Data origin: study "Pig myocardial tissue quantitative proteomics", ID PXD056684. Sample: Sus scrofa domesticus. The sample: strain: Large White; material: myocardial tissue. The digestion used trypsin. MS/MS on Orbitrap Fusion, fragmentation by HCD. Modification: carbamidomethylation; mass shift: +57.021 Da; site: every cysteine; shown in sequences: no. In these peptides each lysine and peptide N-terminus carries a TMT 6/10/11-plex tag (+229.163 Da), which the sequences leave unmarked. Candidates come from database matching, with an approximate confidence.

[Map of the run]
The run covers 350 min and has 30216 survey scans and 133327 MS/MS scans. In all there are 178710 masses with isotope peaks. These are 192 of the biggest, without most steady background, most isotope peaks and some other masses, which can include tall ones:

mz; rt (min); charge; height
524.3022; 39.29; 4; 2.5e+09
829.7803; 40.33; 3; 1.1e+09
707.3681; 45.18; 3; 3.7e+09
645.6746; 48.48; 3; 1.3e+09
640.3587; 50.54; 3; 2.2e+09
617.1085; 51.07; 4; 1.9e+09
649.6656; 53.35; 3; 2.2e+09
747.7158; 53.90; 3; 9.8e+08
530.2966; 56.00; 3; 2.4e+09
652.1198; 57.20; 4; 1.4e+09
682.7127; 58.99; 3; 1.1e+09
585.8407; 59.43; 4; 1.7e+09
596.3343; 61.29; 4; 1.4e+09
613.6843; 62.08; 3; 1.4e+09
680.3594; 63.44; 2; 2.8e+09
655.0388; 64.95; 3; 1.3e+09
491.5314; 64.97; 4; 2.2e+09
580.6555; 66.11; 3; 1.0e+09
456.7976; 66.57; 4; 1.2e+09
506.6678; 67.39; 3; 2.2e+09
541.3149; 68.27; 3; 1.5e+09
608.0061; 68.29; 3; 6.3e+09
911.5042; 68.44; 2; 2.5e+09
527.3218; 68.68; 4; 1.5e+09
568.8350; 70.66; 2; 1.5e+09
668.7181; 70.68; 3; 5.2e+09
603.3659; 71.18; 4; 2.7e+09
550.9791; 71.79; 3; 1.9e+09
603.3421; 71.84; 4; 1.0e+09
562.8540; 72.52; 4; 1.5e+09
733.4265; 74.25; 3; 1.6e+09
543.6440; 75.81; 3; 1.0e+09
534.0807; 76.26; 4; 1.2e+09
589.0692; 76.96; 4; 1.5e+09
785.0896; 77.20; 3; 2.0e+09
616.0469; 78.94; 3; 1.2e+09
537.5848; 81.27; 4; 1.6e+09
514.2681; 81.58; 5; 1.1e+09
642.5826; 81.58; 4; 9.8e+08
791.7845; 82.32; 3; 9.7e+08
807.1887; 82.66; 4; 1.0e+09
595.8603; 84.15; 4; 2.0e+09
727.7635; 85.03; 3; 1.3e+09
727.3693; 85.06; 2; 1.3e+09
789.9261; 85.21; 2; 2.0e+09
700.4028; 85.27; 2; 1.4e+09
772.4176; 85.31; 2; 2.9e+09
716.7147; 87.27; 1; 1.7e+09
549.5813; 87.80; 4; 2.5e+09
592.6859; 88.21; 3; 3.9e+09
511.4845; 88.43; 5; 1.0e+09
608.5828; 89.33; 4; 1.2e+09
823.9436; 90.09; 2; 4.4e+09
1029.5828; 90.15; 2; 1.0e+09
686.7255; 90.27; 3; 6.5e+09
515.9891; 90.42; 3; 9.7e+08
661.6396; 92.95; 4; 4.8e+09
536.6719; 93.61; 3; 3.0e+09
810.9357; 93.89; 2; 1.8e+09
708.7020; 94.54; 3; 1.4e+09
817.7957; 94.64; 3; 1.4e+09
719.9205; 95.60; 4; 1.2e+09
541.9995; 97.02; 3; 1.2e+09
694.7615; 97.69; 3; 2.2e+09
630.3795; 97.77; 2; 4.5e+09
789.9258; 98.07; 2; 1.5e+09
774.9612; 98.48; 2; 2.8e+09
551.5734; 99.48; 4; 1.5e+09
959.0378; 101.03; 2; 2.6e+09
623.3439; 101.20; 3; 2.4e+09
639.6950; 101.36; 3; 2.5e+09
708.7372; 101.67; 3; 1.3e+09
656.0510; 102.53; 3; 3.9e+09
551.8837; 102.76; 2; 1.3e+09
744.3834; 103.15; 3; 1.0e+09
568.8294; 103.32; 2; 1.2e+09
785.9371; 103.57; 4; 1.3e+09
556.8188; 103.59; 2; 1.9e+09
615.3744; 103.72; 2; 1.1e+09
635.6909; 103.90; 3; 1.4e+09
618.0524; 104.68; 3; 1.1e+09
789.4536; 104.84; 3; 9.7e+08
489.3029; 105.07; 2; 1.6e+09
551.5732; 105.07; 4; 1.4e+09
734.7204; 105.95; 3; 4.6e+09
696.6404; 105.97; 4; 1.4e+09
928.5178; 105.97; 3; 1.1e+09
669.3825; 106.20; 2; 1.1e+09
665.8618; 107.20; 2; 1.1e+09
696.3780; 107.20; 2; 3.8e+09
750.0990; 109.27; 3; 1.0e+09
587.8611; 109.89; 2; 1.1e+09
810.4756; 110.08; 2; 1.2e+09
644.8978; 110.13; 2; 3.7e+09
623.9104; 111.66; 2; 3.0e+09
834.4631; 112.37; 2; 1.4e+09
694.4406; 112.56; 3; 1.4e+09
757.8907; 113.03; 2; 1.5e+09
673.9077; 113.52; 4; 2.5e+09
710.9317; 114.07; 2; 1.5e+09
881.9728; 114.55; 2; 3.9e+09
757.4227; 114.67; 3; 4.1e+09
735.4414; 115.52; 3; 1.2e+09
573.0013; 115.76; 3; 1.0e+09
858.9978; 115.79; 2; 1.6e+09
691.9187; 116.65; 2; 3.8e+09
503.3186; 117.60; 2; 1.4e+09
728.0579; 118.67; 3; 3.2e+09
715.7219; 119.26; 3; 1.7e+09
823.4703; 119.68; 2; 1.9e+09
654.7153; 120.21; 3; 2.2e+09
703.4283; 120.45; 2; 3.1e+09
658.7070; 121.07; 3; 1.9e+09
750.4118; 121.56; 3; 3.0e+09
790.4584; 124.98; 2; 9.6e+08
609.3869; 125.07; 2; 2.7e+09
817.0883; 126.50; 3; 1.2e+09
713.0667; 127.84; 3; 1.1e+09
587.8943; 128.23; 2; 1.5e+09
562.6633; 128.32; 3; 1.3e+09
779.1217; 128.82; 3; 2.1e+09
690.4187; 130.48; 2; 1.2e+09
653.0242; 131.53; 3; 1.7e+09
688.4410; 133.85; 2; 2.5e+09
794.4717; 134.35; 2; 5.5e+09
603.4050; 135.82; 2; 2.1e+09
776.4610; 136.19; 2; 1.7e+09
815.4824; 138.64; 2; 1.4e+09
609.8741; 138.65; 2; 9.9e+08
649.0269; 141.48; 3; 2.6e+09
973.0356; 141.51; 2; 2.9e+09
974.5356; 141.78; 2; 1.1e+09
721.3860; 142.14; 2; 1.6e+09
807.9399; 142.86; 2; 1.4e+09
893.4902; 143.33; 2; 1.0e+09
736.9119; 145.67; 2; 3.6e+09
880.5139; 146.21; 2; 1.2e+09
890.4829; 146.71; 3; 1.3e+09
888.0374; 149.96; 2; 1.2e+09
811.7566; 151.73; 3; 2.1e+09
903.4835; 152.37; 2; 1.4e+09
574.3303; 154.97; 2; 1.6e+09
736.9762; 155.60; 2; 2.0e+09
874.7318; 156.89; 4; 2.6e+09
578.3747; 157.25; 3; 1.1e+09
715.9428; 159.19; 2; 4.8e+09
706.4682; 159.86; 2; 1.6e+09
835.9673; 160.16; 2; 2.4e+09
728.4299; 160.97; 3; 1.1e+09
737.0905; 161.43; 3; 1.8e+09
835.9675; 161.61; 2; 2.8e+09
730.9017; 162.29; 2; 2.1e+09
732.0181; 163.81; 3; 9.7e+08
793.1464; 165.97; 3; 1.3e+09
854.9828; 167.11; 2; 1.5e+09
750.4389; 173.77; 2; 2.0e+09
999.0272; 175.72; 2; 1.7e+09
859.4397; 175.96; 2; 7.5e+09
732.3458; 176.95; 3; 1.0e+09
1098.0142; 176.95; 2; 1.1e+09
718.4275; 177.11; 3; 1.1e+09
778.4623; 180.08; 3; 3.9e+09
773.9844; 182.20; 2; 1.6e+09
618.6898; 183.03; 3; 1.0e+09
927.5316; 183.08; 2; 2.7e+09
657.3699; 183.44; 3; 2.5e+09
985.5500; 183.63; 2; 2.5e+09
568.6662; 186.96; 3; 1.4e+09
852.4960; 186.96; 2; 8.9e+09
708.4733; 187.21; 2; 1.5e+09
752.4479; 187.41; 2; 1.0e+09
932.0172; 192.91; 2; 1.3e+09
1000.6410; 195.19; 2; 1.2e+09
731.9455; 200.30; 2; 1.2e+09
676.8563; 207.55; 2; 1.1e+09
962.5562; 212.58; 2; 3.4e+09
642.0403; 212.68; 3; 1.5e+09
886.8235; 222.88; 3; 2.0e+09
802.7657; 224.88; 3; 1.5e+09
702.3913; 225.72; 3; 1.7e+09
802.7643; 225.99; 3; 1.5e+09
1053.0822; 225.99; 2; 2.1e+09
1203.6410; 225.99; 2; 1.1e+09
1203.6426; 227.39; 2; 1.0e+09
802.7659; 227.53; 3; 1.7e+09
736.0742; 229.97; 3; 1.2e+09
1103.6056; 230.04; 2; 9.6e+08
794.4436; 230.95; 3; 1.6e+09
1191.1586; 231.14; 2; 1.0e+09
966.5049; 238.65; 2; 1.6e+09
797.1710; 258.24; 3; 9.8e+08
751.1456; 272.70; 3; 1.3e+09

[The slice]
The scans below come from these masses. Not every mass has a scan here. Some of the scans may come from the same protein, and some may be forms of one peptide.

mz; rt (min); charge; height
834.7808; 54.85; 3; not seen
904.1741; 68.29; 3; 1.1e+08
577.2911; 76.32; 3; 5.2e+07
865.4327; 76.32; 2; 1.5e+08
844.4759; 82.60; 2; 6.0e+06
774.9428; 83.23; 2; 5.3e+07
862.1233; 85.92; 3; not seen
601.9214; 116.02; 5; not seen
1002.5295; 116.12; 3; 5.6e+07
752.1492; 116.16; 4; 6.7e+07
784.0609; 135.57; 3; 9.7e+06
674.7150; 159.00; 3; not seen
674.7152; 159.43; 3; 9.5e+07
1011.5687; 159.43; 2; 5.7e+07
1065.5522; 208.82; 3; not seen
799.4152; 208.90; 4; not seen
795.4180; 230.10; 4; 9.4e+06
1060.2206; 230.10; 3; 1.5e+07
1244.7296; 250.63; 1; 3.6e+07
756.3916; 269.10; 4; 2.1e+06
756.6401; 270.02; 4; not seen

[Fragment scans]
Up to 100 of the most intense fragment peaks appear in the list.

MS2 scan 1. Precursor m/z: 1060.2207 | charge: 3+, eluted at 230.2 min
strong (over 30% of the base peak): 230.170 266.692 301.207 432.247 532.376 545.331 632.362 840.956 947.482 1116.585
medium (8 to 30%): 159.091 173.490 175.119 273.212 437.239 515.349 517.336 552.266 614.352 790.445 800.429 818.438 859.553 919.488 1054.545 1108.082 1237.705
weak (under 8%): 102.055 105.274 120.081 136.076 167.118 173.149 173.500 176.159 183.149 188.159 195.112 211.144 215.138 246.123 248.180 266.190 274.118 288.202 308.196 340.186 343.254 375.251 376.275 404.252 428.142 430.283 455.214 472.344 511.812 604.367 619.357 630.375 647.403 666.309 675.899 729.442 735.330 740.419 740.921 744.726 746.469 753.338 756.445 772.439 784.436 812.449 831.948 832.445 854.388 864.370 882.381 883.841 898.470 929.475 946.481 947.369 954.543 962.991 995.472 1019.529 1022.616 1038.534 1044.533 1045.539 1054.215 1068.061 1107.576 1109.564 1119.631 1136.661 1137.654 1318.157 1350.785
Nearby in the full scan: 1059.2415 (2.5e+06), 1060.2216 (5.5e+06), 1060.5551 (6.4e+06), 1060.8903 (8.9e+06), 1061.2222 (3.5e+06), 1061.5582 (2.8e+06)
Ions assigned:
175.12: y(1)
532.38: y(2)
266.69: y(2)++
647.40: y(3)
746.47: y(4)
859.55: y(5)
430.28: y(5)++
1022.62: y(6)
511.81: y(6)++
1136.66: y(7)
1237.71: y(8)
619.36: y(8)++
1350.79: y(9)
675.90: y(9)++
740.42: y(10)++
812.45: y(12)++
840.96: y(13)++
898.47: y(14)++
962.99: y(15)++
1019.53: y(16)++
1068.06: y(17)++
1116.59: y(18)++
301.21: b(1)
432.25: b(2)
545.33: b(3)
632.36: b(4)
818.44: b(5)
947.48: b(6)
1044.53: b(7)
515.35: y(2)-NH3
630.38: y(3)-NH3
729.44: y(4)-NH3
1119.63: y(7)-NH3
831.95: y(13)-H2O++
832.45: y(13)-NH3++
1107.58: y(18)-H2O++
1108.08: y(18)-NH3++
614.35: b(4)-H2O
800.43: b(5)-H2O
929.48: b(6)-H2O
273.21: a(1)
404.25: a(2)
517.34: a(3)
604.37: a(4)
790.45: a(5)
919.49: a(6)
1054.22: prec-H2O+++
1054.55: prec-NH3+++
167.12: int PP-CO
183.15: int PL-CO
195.11: int PP
211.14: int PL
215.14: int IT
246.12: int SW-CO
274.12: int SW
308.20: int PPL
340.19: int PLE
437.24: int EPPL
455.21: int PLED
552.27: int PPLED
102.06: immonium E
136.08: immonium Y
159.09: immonium W
230.17: tag ion
740.92: y(10)++ M+1
What it could be: {"AMLSWEPPLEDGGSEITNYIVDKR": "confident"}
From: Titin (A0A8D1CN76)

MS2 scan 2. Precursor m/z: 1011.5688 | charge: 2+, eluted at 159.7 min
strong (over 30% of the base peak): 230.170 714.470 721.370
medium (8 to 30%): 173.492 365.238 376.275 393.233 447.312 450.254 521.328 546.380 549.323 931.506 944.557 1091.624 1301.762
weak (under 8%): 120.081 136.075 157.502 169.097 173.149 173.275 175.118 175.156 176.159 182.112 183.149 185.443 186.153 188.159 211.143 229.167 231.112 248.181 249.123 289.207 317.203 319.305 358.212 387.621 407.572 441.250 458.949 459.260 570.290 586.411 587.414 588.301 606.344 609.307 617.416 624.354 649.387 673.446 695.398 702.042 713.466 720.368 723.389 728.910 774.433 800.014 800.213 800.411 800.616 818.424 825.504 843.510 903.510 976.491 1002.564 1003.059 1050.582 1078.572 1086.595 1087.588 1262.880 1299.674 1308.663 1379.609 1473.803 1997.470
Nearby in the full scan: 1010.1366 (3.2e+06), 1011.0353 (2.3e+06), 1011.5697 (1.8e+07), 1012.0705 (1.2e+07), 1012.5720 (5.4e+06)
Ions assigned:
376.28: y(1)
447.31: y(2)
546.38: y(3)
617.42: y(4)
714.47: y(5)
843.51: y(6)
944.56: y(7)
1091.62: y(8)
1301.76: y(10)
1473.80: y(12)
393.23: b(1)
450.25: b(2)
549.32: b(3)
606.34: b(4)
721.37: b(5)
818.42: b(6)
931.51: b(7)
1078.57: b(8)
1308.66: b(10)
825.50: y(6)-H2O
800.41: b(6)-H2O
365.24: a(1)
521.33: a(3)
903.51: a(7)
1050.58: a(8)
1002.56: prec-H2O++
1003.06: prec-NH3++
169.10: int PA
183.15: int PI-CO
211.14: int PI
231.11: int FT-H2O
249.12: int FT
358.21: int PIF
459.26: int PIFT
588.30: int PIFTE
120.08: immonium F
136.08: immonium Y
230.17: tag ion
What it could be: {"YGVGDPIFTEPAVAK": "confident"}
From: Titin (A0A8D1CN76)

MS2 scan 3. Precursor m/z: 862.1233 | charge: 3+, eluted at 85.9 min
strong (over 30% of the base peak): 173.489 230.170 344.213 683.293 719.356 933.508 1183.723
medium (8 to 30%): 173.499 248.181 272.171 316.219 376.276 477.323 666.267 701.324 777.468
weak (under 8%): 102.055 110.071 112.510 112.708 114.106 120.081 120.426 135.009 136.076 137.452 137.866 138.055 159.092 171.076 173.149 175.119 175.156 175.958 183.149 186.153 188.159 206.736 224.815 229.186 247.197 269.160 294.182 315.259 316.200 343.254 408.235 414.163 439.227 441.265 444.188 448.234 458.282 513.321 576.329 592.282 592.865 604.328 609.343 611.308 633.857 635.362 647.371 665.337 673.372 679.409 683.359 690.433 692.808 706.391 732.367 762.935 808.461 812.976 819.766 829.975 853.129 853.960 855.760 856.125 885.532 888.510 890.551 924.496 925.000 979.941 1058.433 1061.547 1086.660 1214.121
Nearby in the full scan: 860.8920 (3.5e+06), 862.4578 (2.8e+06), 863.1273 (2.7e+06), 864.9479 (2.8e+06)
Ions assigned:
376.28: y(1)
477.32: y(2)
690.43: y(4)
777.47: y(5)
890.55: y(6)
1183.72: y(9)
933.51: y(15)++
344.21: b(1)
441.27: b(2)
604.33: b(3)
719.36: b(4)
701.32: b(10)++
924.50: y(15)-H2O++
925.00: y(15)-NH3++
692.81: b(10)-NH3++
316.22: a(1)
576.33: a(3)
856.13: prec-H2O+++
294.18: int PPV
408.24: int PPGR
683.29: int PPGRCD
136.08: immonium Y
230.17: tag ion
What it could be: {"NPYDPPGRCDPPVISNVTK": "confident"}
From: Titin (A0A8D1CN76)

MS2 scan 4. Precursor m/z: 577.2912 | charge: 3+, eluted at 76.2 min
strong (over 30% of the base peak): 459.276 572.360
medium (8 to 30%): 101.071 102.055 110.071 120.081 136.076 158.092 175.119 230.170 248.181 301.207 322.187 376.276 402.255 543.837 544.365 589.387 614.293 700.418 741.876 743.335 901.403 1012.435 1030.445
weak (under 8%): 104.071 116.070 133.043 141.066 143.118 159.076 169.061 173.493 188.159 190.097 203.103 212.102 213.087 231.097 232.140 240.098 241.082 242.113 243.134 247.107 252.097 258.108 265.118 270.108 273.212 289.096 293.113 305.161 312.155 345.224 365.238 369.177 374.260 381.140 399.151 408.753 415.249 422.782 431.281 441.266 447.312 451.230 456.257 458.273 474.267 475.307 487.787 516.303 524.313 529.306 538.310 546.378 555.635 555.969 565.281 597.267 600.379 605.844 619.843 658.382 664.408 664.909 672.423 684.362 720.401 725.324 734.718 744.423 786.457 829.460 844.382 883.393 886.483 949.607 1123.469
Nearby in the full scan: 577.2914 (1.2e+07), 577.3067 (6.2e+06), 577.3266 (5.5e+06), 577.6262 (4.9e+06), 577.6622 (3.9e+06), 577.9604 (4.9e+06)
Ions assigned:
175.12: y(1)
322.19: y(2)
451.23: y(3)
614.29: y(4)
743.34: y(5)
844.38: y(6)
901.40: y(7)
1030.45: y(8)
301.21: b(1)
402.26: b(2)
459.28: b(3)
572.36: b(4)
700.42: b(5)
829.46: b(6)
886.48: b(7)
158.09: y(1)-NH3
305.16: y(2)-NH3
597.27: y(4)-NH3
725.32: y(5)-H2O
883.39: y(7)-H2O
1012.44: y(8)-H2O
441.27: b(3)-H2O
273.21: a(1)
374.26: a(2)
431.28: a(3)
544.37: a(4)
672.42: a(5)
141.07: int TG-H2O
159.08: int TG
203.10: int TE-CO
213.09: int TE-H2O
231.10: int TE
240.10: int QE-H2O
258.11: int QE
265.12: int EY-CO
293.11: int EY
101.07: immonium Q
102.06: immonium E
120.08: immonium F
136.08: immonium Y
230.17: tag ion
What it could be: {"ATGLQEGTEYEFR": "confident"}
From: Titin (A0A8D1CN76)

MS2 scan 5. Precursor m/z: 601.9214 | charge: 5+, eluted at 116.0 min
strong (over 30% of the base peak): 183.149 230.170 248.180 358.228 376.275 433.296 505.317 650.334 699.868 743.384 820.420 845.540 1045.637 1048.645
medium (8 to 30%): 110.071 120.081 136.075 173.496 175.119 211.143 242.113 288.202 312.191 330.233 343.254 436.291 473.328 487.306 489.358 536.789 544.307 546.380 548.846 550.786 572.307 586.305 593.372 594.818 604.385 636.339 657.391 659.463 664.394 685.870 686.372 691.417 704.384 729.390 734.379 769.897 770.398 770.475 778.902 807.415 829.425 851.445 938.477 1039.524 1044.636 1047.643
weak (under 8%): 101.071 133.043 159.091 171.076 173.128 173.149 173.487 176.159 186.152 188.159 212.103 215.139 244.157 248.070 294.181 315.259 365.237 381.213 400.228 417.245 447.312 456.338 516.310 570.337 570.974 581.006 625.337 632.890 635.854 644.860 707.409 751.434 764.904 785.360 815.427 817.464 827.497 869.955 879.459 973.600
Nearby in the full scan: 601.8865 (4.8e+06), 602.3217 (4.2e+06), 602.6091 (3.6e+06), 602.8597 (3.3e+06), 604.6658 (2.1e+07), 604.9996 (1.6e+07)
Ions assigned:
376.28: y(1)
505.32: y(2)
604.39: y(3)
691.42: y(4)
851.45: y(5)
938.48: y(6)
1039.52: y(7)
625.34: y(9)++
550.79: b(7)++
586.31: b(8)++
650.33: b(9)++
699.87: b(10)++
743.38: b(11)++
778.90: b(12)++
829.43: b(13)++
487.31: y(2)-H2O
244.16: y(2)-H2O++
294.18: y(3)-NH3++
686.37: b(4)-NH3
734.38: b(11)-H2O++
769.90: b(12)-H2O++
869.96: b(14)-H2O++
312.19: int PIT
101.07: immonium Q
133.04: immonium C(cam)
159.09: immonium W
230.17: tag ion
770.40: b(12)-H2O++ M+1
What it could be: {"ETSRPNWAQVSATVPITSCSVEK": "confident"}
From: Titin (A0A8D1CN76)

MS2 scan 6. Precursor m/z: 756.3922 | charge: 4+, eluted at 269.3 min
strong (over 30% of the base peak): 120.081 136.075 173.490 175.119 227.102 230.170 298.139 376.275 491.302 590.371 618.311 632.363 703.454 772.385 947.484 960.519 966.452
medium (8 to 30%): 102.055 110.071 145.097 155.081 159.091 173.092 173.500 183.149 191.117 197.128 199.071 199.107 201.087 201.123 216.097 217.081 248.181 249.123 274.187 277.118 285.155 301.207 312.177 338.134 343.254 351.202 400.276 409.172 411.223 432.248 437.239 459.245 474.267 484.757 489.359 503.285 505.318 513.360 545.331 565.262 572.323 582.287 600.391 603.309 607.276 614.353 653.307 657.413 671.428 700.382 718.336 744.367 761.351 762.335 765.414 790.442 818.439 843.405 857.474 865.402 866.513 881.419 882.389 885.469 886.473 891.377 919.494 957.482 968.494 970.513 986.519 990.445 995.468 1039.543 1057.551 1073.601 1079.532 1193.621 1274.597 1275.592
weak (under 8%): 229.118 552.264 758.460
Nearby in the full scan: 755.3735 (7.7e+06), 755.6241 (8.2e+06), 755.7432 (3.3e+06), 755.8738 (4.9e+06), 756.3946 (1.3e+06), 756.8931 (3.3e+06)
Against scan 1, this peptide measures about 156.10 Da lighter. Recurring here: scan 1's b(1), b(2), b(3), b(4), b(5) and b(6). Shifted by that mass: scan 1's y(2) to 376.28 (y(1) here), y(3) to 491.30 (y(2) here), y(4) to 590.37 (y(3) here), y(5) to 703.45 (y(4) here), y(6) to 866.51 (y(5) here).
Ions assigned:
376.28: y(1)
491.30: y(2)
590.37: y(3)
703.45: y(4)
866.51: y(5)
301.21: b(1)
432.25: b(2)
545.33: b(3)
632.36: b(4)
818.44: b(5)
947.48: b(6)
614.35: b(4)-H2O
790.44: a(5)
919.49: a(6)
437.24: int EPPL
552.26: int PPLED
102.06: immonium E
136.08: immonium Y
159.09: immonium W
230.17: tag ion
What it could be: {"AMLSWEPPLEDGGSEITNYIVDK": "confident"}
From: Titin (A0A8D1CN76)
Probably co-isolated: ICDPGLTAFEPEALGNLVEGMDFHR, charge 4, m/z 755.12; its peaks: y(1) 175.12, y(2) 312.18, y(3) 459.25, b(2) 503.29, b(3) 618.31, y(6) 762.34, b(5) 772.39, b(6) 885.47, y(7) 891.38, b(7) 986.52, y(8) 990.45, b(8) 1057.55, y(11) 1274.60

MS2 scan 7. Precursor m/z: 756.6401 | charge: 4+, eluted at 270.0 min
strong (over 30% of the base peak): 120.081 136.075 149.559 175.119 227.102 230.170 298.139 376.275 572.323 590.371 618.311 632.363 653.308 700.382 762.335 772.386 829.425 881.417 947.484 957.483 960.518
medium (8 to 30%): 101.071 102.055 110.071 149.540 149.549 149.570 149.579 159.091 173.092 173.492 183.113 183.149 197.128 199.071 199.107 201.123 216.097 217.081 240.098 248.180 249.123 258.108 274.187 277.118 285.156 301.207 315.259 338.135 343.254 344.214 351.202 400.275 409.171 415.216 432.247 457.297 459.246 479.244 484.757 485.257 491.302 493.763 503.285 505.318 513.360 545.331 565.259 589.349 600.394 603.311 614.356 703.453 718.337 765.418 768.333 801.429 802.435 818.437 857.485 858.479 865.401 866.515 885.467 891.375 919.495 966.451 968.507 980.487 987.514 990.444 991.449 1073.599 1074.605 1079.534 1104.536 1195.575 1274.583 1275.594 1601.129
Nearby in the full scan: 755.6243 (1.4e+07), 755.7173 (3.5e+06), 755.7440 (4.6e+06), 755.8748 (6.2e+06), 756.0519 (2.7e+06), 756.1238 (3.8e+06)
Ions assigned:
376.28: y(1)
491.30: y(2)
590.37: y(3)
703.45: y(4)
866.52: y(5)
301.21: b(1)
432.25: b(2)
545.33: b(3)
632.36: b(4)
818.44: b(5)
947.48: b(6)
614.36: b(4)-H2O
919.50: a(6)
102.06: immonium E
136.08: immonium Y
159.09: immonium W
230.17: tag ion
What it could be: {"AMLSWEPPLEDGGSEITNYIVDK selected as M+1": "possible", "AMLSWEPPLEDGGSEITN(+0.98)YIVDK": "unlikely"}
Either deamidation, or the instrument picked a heavier isotope.
From: Titin (A0A8D1CN76)

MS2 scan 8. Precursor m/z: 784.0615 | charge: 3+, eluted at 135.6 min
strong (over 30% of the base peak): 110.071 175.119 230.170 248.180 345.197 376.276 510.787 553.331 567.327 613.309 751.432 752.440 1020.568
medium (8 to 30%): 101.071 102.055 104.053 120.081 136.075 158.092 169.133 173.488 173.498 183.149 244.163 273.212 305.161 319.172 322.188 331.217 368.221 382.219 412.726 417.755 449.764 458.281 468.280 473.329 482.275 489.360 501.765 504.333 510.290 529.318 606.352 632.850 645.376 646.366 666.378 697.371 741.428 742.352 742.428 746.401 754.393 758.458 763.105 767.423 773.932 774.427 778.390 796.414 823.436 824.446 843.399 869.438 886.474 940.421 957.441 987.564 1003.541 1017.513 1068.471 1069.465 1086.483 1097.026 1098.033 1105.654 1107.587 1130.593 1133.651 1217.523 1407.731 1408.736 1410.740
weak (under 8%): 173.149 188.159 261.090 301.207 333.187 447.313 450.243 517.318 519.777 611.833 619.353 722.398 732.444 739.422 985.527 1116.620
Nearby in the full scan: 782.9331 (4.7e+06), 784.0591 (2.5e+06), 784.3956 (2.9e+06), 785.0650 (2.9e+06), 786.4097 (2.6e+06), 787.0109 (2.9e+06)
Ions assigned:
175.12: y(1)
322.19: y(2)
450.24: y(3)
613.31: y(4)
742.35: y(5)
843.40: y(6)
957.44: y(7)
1086.48: y(8)
1217.52: y(9)
331.22: b(1)
244.16: b(2)++
382.22: b(4)++
482.28: b(6)++
1020.57: b(7)
510.79: b(7)++
1133.65: b(8)
567.33: b(8)++
632.85: b(9)++
697.37: b(10)++
754.39: b(11)++
869.44: b(13)++
158.09: y(1)-NH3
305.16: y(2)-NH3
940.42: y(7)-NH3
1068.47: y(8)-H2O
1069.47: y(8)-NH3
746.40: b(4)-NH3
1003.54: b(7)-NH3
1116.62: b(8)-NH3
1105.65: a(8)
778.39: prec-NH3+++
261.09: int ME
101.07: immonium Q
102.06: immonium E
104.05: immonium M
120.08: immonium F
136.08: immonium Y
230.17: tag ion
What it could be: {"TRFEVTGLMENTEYQFR": "confident"}
From: Titin (A0A8D1CN76)

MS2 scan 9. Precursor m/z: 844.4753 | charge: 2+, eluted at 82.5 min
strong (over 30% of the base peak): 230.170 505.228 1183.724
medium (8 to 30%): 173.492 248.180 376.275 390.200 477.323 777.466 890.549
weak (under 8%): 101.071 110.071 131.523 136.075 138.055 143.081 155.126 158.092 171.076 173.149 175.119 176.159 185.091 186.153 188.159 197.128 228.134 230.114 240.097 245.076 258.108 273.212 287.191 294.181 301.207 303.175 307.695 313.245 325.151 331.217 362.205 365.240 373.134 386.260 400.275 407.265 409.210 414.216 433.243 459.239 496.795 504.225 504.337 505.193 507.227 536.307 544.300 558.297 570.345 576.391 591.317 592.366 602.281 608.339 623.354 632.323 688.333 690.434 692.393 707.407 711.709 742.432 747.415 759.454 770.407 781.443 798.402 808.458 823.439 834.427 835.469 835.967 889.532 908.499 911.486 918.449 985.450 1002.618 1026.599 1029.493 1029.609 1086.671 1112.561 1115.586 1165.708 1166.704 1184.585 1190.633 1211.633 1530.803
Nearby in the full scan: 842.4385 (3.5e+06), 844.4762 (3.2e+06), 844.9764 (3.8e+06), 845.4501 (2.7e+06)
Relative to scan 3, this peptide measures about 896.41 Da lighter. Shared peaks include scan 3's y(1), y(2), y(4), y(5), y(6) and y(9).
Ions assigned:
376.28: y(1)
477.32: y(2)
576.39: y(3)
690.43: y(4)
777.47: y(5)
890.55: y(6)
1086.67: y(8)
1183.72: y(9)
592.37: y(9)++
390.20: b(1)
505.23: b(2)
602.28: b(3)
798.40: b(5)
911.49: b(6)
1112.56: b(8)
1211.63: b(9)
759.45: y(5)-H2O
1165.71: y(9)-H2O
1166.70: y(9)-NH3
362.21: a(1)
770.41: a(5)
835.47: prec-H2O++
835.97: prec-NH3++
197.13: int PV
294.18: int PPV
407.27: int PPVI
409.21: int DPPV
608.34: int PPVISN
230.17: tag ion
What it could be: {"CDPPVISNVTK": "confident"}
From: Titin (A0A8D1CN76)

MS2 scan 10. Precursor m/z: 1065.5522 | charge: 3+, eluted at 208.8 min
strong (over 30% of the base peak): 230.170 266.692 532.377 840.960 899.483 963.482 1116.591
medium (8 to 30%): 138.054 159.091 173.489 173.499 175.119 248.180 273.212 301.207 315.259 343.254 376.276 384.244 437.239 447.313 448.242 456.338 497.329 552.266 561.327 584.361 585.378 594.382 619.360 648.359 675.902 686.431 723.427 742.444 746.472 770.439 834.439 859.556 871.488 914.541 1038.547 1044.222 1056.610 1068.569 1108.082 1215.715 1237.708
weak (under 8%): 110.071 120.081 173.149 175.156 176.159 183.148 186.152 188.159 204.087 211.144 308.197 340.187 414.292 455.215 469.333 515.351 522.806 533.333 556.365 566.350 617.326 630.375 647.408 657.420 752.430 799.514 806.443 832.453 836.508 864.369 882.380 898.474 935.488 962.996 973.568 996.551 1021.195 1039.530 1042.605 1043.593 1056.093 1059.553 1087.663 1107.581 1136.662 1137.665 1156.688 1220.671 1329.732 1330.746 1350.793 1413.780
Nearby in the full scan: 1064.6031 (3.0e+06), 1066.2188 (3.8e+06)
Against scan 1, the neutral mass is about 15.99 Da heavier. The peaks in common include scan 1's y(8), y(8)++, y(9), y(9)++, y(13)++, y(14)++, y(15)++ and y(18)++. Moved by the same mass: scan 1's b(2) to 448.24, b(3) to 561.33, b(4) to 648.36, b(5) to 834.44, b(6) to 963.48.
Ions assigned:
175.12: y(1)
532.38: y(2)
266.69: y(2)++
647.41: y(3)
746.47: y(4)
859.56: y(5)
1136.66: y(7)
1237.71: y(8)
619.36: y(8)++
1350.79: y(9)
675.90: y(9)++
840.96: y(13)++
898.47: y(14)++
963.00: y(15)++
1116.59: y(18)++
301.21: b(1)
448.24: b(2)
561.33: b(3)
648.36: b(4)
834.44: b(5)
963.48: b(6)
515.35: y(2)-NH3
630.38: y(3)-NH3
832.45: y(13)-NH3++
1107.58: y(18)-H2O++
1108.08: y(18)-NH3++
384.24: b(2)-CH4SO
497.33: b(3)-CH4SO
584.36: b(4)-CH4SO
770.44: b(5)-CH4SO
899.48: b(6)-CH4SO
273.21: a(1)
533.33: a(3)
806.44: a(5)
935.49: a(6)
1044.22: prec-CH4SO+++
1059.55: prec-H2O+++
308.20: int PPL
340.19: int PLE
437.24: int EPPL
455.22: int PLED
552.27: int PPLED
159.09: immonium W
230.17: tag ion
1137.67: y(7) M+1
What it could be: {"AM(+15.99)LSWEPPLEDGGSEITNYIVDKR": "confident"}
From: Titin (A0A8D1CN76)

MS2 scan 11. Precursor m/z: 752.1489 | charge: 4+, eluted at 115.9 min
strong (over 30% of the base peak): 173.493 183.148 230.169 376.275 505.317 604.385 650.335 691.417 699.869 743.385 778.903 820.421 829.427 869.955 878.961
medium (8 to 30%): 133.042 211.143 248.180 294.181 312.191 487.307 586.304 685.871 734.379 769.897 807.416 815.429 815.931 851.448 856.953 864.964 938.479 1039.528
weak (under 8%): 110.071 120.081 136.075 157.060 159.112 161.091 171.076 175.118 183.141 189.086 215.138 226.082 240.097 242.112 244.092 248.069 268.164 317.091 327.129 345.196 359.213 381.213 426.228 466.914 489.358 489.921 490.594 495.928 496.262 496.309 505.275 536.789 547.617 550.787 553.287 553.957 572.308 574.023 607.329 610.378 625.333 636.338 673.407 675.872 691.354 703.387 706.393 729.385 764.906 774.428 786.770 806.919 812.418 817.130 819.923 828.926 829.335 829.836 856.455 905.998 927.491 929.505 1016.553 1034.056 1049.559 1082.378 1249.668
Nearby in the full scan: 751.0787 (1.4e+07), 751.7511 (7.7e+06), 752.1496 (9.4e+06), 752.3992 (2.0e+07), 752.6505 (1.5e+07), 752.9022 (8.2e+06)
Same neutral mass as scan 5, in a different charge state and at about the same time. Recurring here: that scan's y(1), y(2), y(3), y(4), y(5), y(6), y(7) and y(9)++.
Ions assigned:
376.28: y(1)
505.32: y(2)
604.39: y(3)
691.42: y(4)
851.45: y(5)
426.23: y(5)++
938.48: y(6)
1039.53: y(7)
1249.67: y(9)
625.33: y(9)++
359.21: b(1)
703.39: b(4)
550.79: b(7)++
586.30: b(8)++
650.34: b(9)++
699.87: b(10)++
743.39: b(11)++
778.90: b(12)++
829.43: b(13)++
878.96: b(14)++
927.49: b(15)++
487.31: y(2)-H2O
294.18: y(3)-NH3++
673.41: y(4)-H2O
691.35: b(10)-NH3++
734.38: b(11)-H2O++
769.90: b(12)-H2O++
869.96: b(14)-H2O++
161.09: int TS-CO
171.08: int TS-H2O
183.15: int PI-CO
189.09: int TS
211.14: int PI
215.14: int IT
248.07: int SC
312.19: int PIT
133.04: immonium C(cam)
230.17: tag ion
What it could be: {"ETSRPNWAQVSATVPITSCSVEK": "confident"}
From: Titin (A0A8D1CN76)

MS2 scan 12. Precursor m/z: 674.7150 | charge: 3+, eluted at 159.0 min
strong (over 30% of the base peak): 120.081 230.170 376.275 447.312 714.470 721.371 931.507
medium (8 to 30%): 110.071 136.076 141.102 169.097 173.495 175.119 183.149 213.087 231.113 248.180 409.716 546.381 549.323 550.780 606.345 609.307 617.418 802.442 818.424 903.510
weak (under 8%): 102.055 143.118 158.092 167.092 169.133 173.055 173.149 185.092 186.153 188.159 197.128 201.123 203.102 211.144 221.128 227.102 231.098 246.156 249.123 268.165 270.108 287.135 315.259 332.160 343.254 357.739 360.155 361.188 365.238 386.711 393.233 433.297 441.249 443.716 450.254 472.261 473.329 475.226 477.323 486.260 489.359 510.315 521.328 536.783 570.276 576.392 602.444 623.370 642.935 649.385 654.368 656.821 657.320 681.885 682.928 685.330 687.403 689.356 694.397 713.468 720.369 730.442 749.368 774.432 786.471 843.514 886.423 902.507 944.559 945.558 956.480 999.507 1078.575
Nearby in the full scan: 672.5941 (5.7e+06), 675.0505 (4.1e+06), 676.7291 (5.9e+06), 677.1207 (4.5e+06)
Same neutral mass as scan 2, at another charge. The peaks in common include that scan's b(8), y(1), y(2), y(3), y(4), y(5), y(6) and y(7).
Ions assigned:
376.28: y(1)
447.31: y(2)
546.38: y(3)
617.42: y(4)
714.47: y(5)
357.74: y(5)++
843.51: y(6)
944.56: y(7)
393.23: b(1)
450.25: b(2)
549.32: b(3)
606.35: b(4)
721.37: b(5)
818.42: b(6)
931.51: b(7)
1078.58: b(8)
365.24: a(1)
521.33: a(3)
903.51: a(7)
141.10: int PA-CO
169.10: int PA
173.06: int GD
183.15: int PI-CO
185.09: int DP-CO
203.10: int TE-CO
211.14: int PI
213.09: int DP
221.13: int FT-CO
227.10: int EP
231.10: int TE
231.11: int FT-H2O
249.12: int FT
268.17: int PAV
270.11: int GDP
102.06: immonium E
120.08: immonium F
136.08: immonium Y
230.17: tag ion
945.56: y(7) M+1
What it could be: {"YGVGDPIFTEPAVAK": "confident"}
From: Titin (A0A8D1CN76)

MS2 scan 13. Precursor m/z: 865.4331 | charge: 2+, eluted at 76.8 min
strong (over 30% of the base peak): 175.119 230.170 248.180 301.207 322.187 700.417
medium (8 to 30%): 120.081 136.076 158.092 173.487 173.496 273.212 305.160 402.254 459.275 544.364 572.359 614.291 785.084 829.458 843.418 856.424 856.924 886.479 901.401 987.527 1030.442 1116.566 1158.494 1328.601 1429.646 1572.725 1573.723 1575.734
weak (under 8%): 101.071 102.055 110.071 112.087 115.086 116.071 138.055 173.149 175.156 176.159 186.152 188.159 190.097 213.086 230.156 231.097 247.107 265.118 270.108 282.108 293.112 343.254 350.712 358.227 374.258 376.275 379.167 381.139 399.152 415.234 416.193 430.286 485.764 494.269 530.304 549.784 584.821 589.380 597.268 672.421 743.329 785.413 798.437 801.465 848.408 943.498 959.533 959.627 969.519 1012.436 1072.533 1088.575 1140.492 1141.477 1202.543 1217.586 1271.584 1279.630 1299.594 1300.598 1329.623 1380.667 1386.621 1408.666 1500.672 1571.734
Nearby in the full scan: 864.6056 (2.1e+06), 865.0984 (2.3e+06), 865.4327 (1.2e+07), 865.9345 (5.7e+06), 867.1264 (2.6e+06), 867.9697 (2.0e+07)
The same neutral mass as scan 4, at another charge. Shared peaks include scan 4's b(6), b(7), y(1), y(2), y(4), y(5), y(7) and y(8).
Ions assigned:
175.12: y(1)
322.19: y(2)
614.29: y(4)
743.33: y(5)
901.40: y(7)
1030.44: y(8)
1158.49: y(9)
1271.58: y(10)
1328.60: y(11)
1429.65: y(12)
301.21: b(1)
402.25: b(2)
459.28: b(3)
572.36: b(4)
700.42: b(5)
829.46: b(6)
886.48: b(7)
987.53: b(8)
1116.57: b(9)
1279.63: b(10)
1408.67: b(11)
158.09: y(1)-NH3
305.16: y(2)-NH3
597.27: y(4)-NH3
1012.44: y(8)-H2O
1140.49: y(9)-H2O
1141.48: y(9)-NH3
969.52: b(8)-H2O
273.21: a(1)
374.26: a(2)
544.36: a(4)
672.42: a(5)
801.47: a(6)
959.53: a(8)
1088.58: a(9)
856.42: prec-H2O++
856.92: prec-NH3++
213.09: int TE-H2O
231.10: int TE
265.12: int EY-CO
293.11: int EY
101.07: immonium Q
102.06: immonium E
112.09: immonium R-NH3
120.08: immonium F
136.08: immonium Y
230.17: tag ion
What it could be: {"ATGLQEGTEYEFR": "confident"}
From: Titin (A0A8D1CN76)

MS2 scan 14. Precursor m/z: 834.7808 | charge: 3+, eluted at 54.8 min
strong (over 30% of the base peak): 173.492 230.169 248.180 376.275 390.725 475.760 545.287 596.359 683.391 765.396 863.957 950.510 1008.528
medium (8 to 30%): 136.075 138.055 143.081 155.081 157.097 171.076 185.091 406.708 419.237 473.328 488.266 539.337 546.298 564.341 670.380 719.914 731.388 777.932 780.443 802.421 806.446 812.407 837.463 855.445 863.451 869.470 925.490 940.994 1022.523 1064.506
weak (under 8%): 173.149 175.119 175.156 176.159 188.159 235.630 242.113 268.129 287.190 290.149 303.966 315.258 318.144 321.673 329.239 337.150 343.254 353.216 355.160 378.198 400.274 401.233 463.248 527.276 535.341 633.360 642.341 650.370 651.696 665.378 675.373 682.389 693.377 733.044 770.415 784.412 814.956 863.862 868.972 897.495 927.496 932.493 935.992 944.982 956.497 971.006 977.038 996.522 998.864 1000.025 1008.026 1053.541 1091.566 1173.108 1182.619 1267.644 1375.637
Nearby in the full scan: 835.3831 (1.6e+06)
Ions assigned:
376.28: y(1)
473.33: y(2)
633.36: y(3)
770.42: y(4)
564.34: y(5)++
670.38: y(7)++
719.91: y(8)++
869.47: y(11)++
343.25: b(1)
400.27: b(2)
650.37: b(4)
765.40: b(5)
1064.51: b(8)
315.26: a(1)
535.34: a(3)
136.08: immonium Y
230.17: tag ion
What it could be: {"IGYSDPSDVPDKHCPK": "confident"}
From: Titin (A0A8D1CN76)

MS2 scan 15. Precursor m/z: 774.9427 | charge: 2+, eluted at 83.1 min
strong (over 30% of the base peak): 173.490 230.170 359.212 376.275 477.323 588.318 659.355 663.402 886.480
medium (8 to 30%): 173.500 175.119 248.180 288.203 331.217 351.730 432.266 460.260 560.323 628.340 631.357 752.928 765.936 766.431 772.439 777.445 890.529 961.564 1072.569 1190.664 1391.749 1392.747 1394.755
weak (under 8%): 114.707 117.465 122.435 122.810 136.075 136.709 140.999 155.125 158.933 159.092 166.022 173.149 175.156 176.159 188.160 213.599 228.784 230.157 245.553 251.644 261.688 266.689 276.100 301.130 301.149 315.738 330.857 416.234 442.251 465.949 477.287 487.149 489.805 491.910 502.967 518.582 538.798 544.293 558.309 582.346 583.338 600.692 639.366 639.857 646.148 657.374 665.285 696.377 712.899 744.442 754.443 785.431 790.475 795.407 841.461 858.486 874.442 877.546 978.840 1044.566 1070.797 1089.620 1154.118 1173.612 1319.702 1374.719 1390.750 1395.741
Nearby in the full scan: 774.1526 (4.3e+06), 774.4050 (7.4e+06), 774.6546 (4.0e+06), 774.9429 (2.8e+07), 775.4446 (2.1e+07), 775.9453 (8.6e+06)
Ions assigned:
376.28: y(1)
477.32: y(2)
663.40: y(3)
777.45: y(4)
890.53: y(5)
961.56: y(6)
1089.62: y(7)
1190.66: y(8)
359.21: b(1)
460.26: b(2)
588.32: b(3)
659.36: b(4)
772.44: b(5)
886.48: b(6)
1072.57: b(7)
1173.61: b(8)
442.25: b(2)-H2O
331.22: a(1)
432.27: a(2)
560.32: a(3)
631.36: a(4)
744.44: a(5)
858.49: a(6)
1044.57: a(7)
765.94: prec-H2O++
766.43: prec-NH3++
301.13: int NW
301.15: int TQA
159.09: immonium W
230.17: tag ion
What it could be: {"ETQALNWTK": "confident"}
From: Titin (A0A8D1CN76)

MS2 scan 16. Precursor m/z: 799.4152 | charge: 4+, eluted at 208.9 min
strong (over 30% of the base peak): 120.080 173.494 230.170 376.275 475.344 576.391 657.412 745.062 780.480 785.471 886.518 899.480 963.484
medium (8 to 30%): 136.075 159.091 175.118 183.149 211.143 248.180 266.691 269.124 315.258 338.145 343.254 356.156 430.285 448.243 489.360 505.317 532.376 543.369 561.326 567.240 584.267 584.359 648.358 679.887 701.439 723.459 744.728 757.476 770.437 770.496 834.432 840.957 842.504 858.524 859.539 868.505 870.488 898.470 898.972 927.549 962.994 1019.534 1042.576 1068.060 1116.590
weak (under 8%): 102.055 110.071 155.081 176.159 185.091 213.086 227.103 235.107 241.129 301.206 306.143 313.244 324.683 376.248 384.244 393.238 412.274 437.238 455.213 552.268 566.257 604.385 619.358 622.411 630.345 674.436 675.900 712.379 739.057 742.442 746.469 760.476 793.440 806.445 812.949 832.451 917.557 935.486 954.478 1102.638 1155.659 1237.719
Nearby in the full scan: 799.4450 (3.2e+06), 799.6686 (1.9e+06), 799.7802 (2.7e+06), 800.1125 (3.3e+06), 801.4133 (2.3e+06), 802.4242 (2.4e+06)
The same neutral mass as scan 10, in a different charge state and at about the same time. The peaks in common include scan 10's y(4), y(8), y(8)++, y(9)++, y(13)++, y(14)++, y(15)++ and y(18)++.
Ions assigned:
175.12: y(1)
532.38: y(2)
266.69: y(2)++
746.47: y(4)
430.29: y(5)++
1237.72: y(8)
619.36: y(8)++
675.90: y(9)++
840.96: y(13)++
898.47: y(14)++
962.99: y(15)++
1019.53: y(16)++
1068.06: y(17)++
712.38: y(17)+++
1116.59: y(18)++
744.73: y(18)+++
301.21: b(1)
448.24: b(2)
561.33: b(3)
648.36: b(4)
834.43: b(5)
963.48: b(6)
832.45: y(13)-NH3++
954.48: y(15)-NH3++
384.24: b(2)-CH4SO
584.36: b(4)-CH4SO
630.35: b(4)-H2O
770.44: b(5)-CH4SO
899.48: b(6)-CH4SO
806.45: a(5)
935.49: a(6)
437.24: int EPPL
455.21: int PLED
552.27: int PPLED
102.06: immonium E
136.08: immonium Y
159.09: immonium W
230.17: tag ion
745.06: y(18)+++ M+1
898.97: y(14)++ M+1
What it could be: {"AM(+15.99)LSWEPPLEDGGSEITNYIVDKR": "confident"}
From: Titin (A0A8D1CN76)
Probably co-isolated: ISINQTPGNSLDFGFTVK, charge 3, m/z 799.45; its peaks: y(1) 376.28, y(2) 475.34, b(3) 543.37, y(3) 576.39, b(4) 657.41, y(4) 723.46, y(5) 780.48, b(5) 785.47, b(6) 886.52, y(6) 927.55, y(7) 1042.58, y(8) 1155.66

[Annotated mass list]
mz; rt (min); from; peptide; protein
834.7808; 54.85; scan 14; IGYSDPSDVPDKHCPK; Titin (A0A8D1CN76)
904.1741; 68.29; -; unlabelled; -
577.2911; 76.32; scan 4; ATGLQEGTEYEFR; Titin (A0A8D1CN76)
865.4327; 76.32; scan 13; ATGLQEGTEYEFR; Titin (A0A8D1CN76)
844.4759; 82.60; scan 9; CDPPVISNVTK; Titin (A0A8D1CN76)
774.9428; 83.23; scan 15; ETQALNWTK; Titin (A0A8D1CN76)
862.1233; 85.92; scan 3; NPYDPPGRCDPPVISNVTK; Titin (A0A8D1CN76)
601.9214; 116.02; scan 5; ETSRPNWAQVSATVPITSCSVEK; Titin (A0A8D1CN76)
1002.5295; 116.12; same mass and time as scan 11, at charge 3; ETSRPNWAQVSATVPITSCSVEK; Titin (A0A8D1CN76)
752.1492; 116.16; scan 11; ETSRPNWAQVSATVPITSCSVEK; Titin (A0A8D1CN76)
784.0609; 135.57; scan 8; TRFEVTGLMENTEYQFR; Titin (A0A8D1CN76)
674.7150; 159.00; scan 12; YGVGDPIFTEPAVAK; Titin (A0A8D1CN76)
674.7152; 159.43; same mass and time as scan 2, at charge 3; YGVGDPIFTEPAVAK; Titin (A0A8D1CN76)
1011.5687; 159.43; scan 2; YGVGDPIFTEPAVAK; Titin (A0A8D1CN76)
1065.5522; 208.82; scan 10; AM(+15.99)LSWEPPLEDGGSEITNYIVDKR; Titin (A0A8D1CN76)
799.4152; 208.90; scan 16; AM(+15.99)LSWEPPLEDGGSEITNYIVDKR; Titin (A0A8D1CN76)
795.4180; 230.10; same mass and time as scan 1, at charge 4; AMLSWEPPLEDGGSEITNYIVDKR; Titin (A0A8D1CN76)
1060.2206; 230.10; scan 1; AMLSWEPPLEDGGSEITNYIVDKR; Titin (A0A8D1CN76)
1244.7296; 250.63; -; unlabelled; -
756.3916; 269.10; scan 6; AMLSWEPPLEDGGSEITNYIVDK; Titin (A0A8D1CN76)
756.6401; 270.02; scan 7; AMLSWEPPLEDGGSEITNYIVDK selected as M+1 (uncertain); Titin (A0A8D1CN76)

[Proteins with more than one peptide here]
- Scans 1, 2, 3, 4, 5, 6, 7, 8, 9, 10, 11, 12, 13, 14, 15 and 16: 10 peptides of Titin (A0A8D1CN76). These scans cover residues 13002-13048, 13065-13098, 13125-13133, 13146-13158, 13244-13260 and 13267-13282 of its 27023 residues.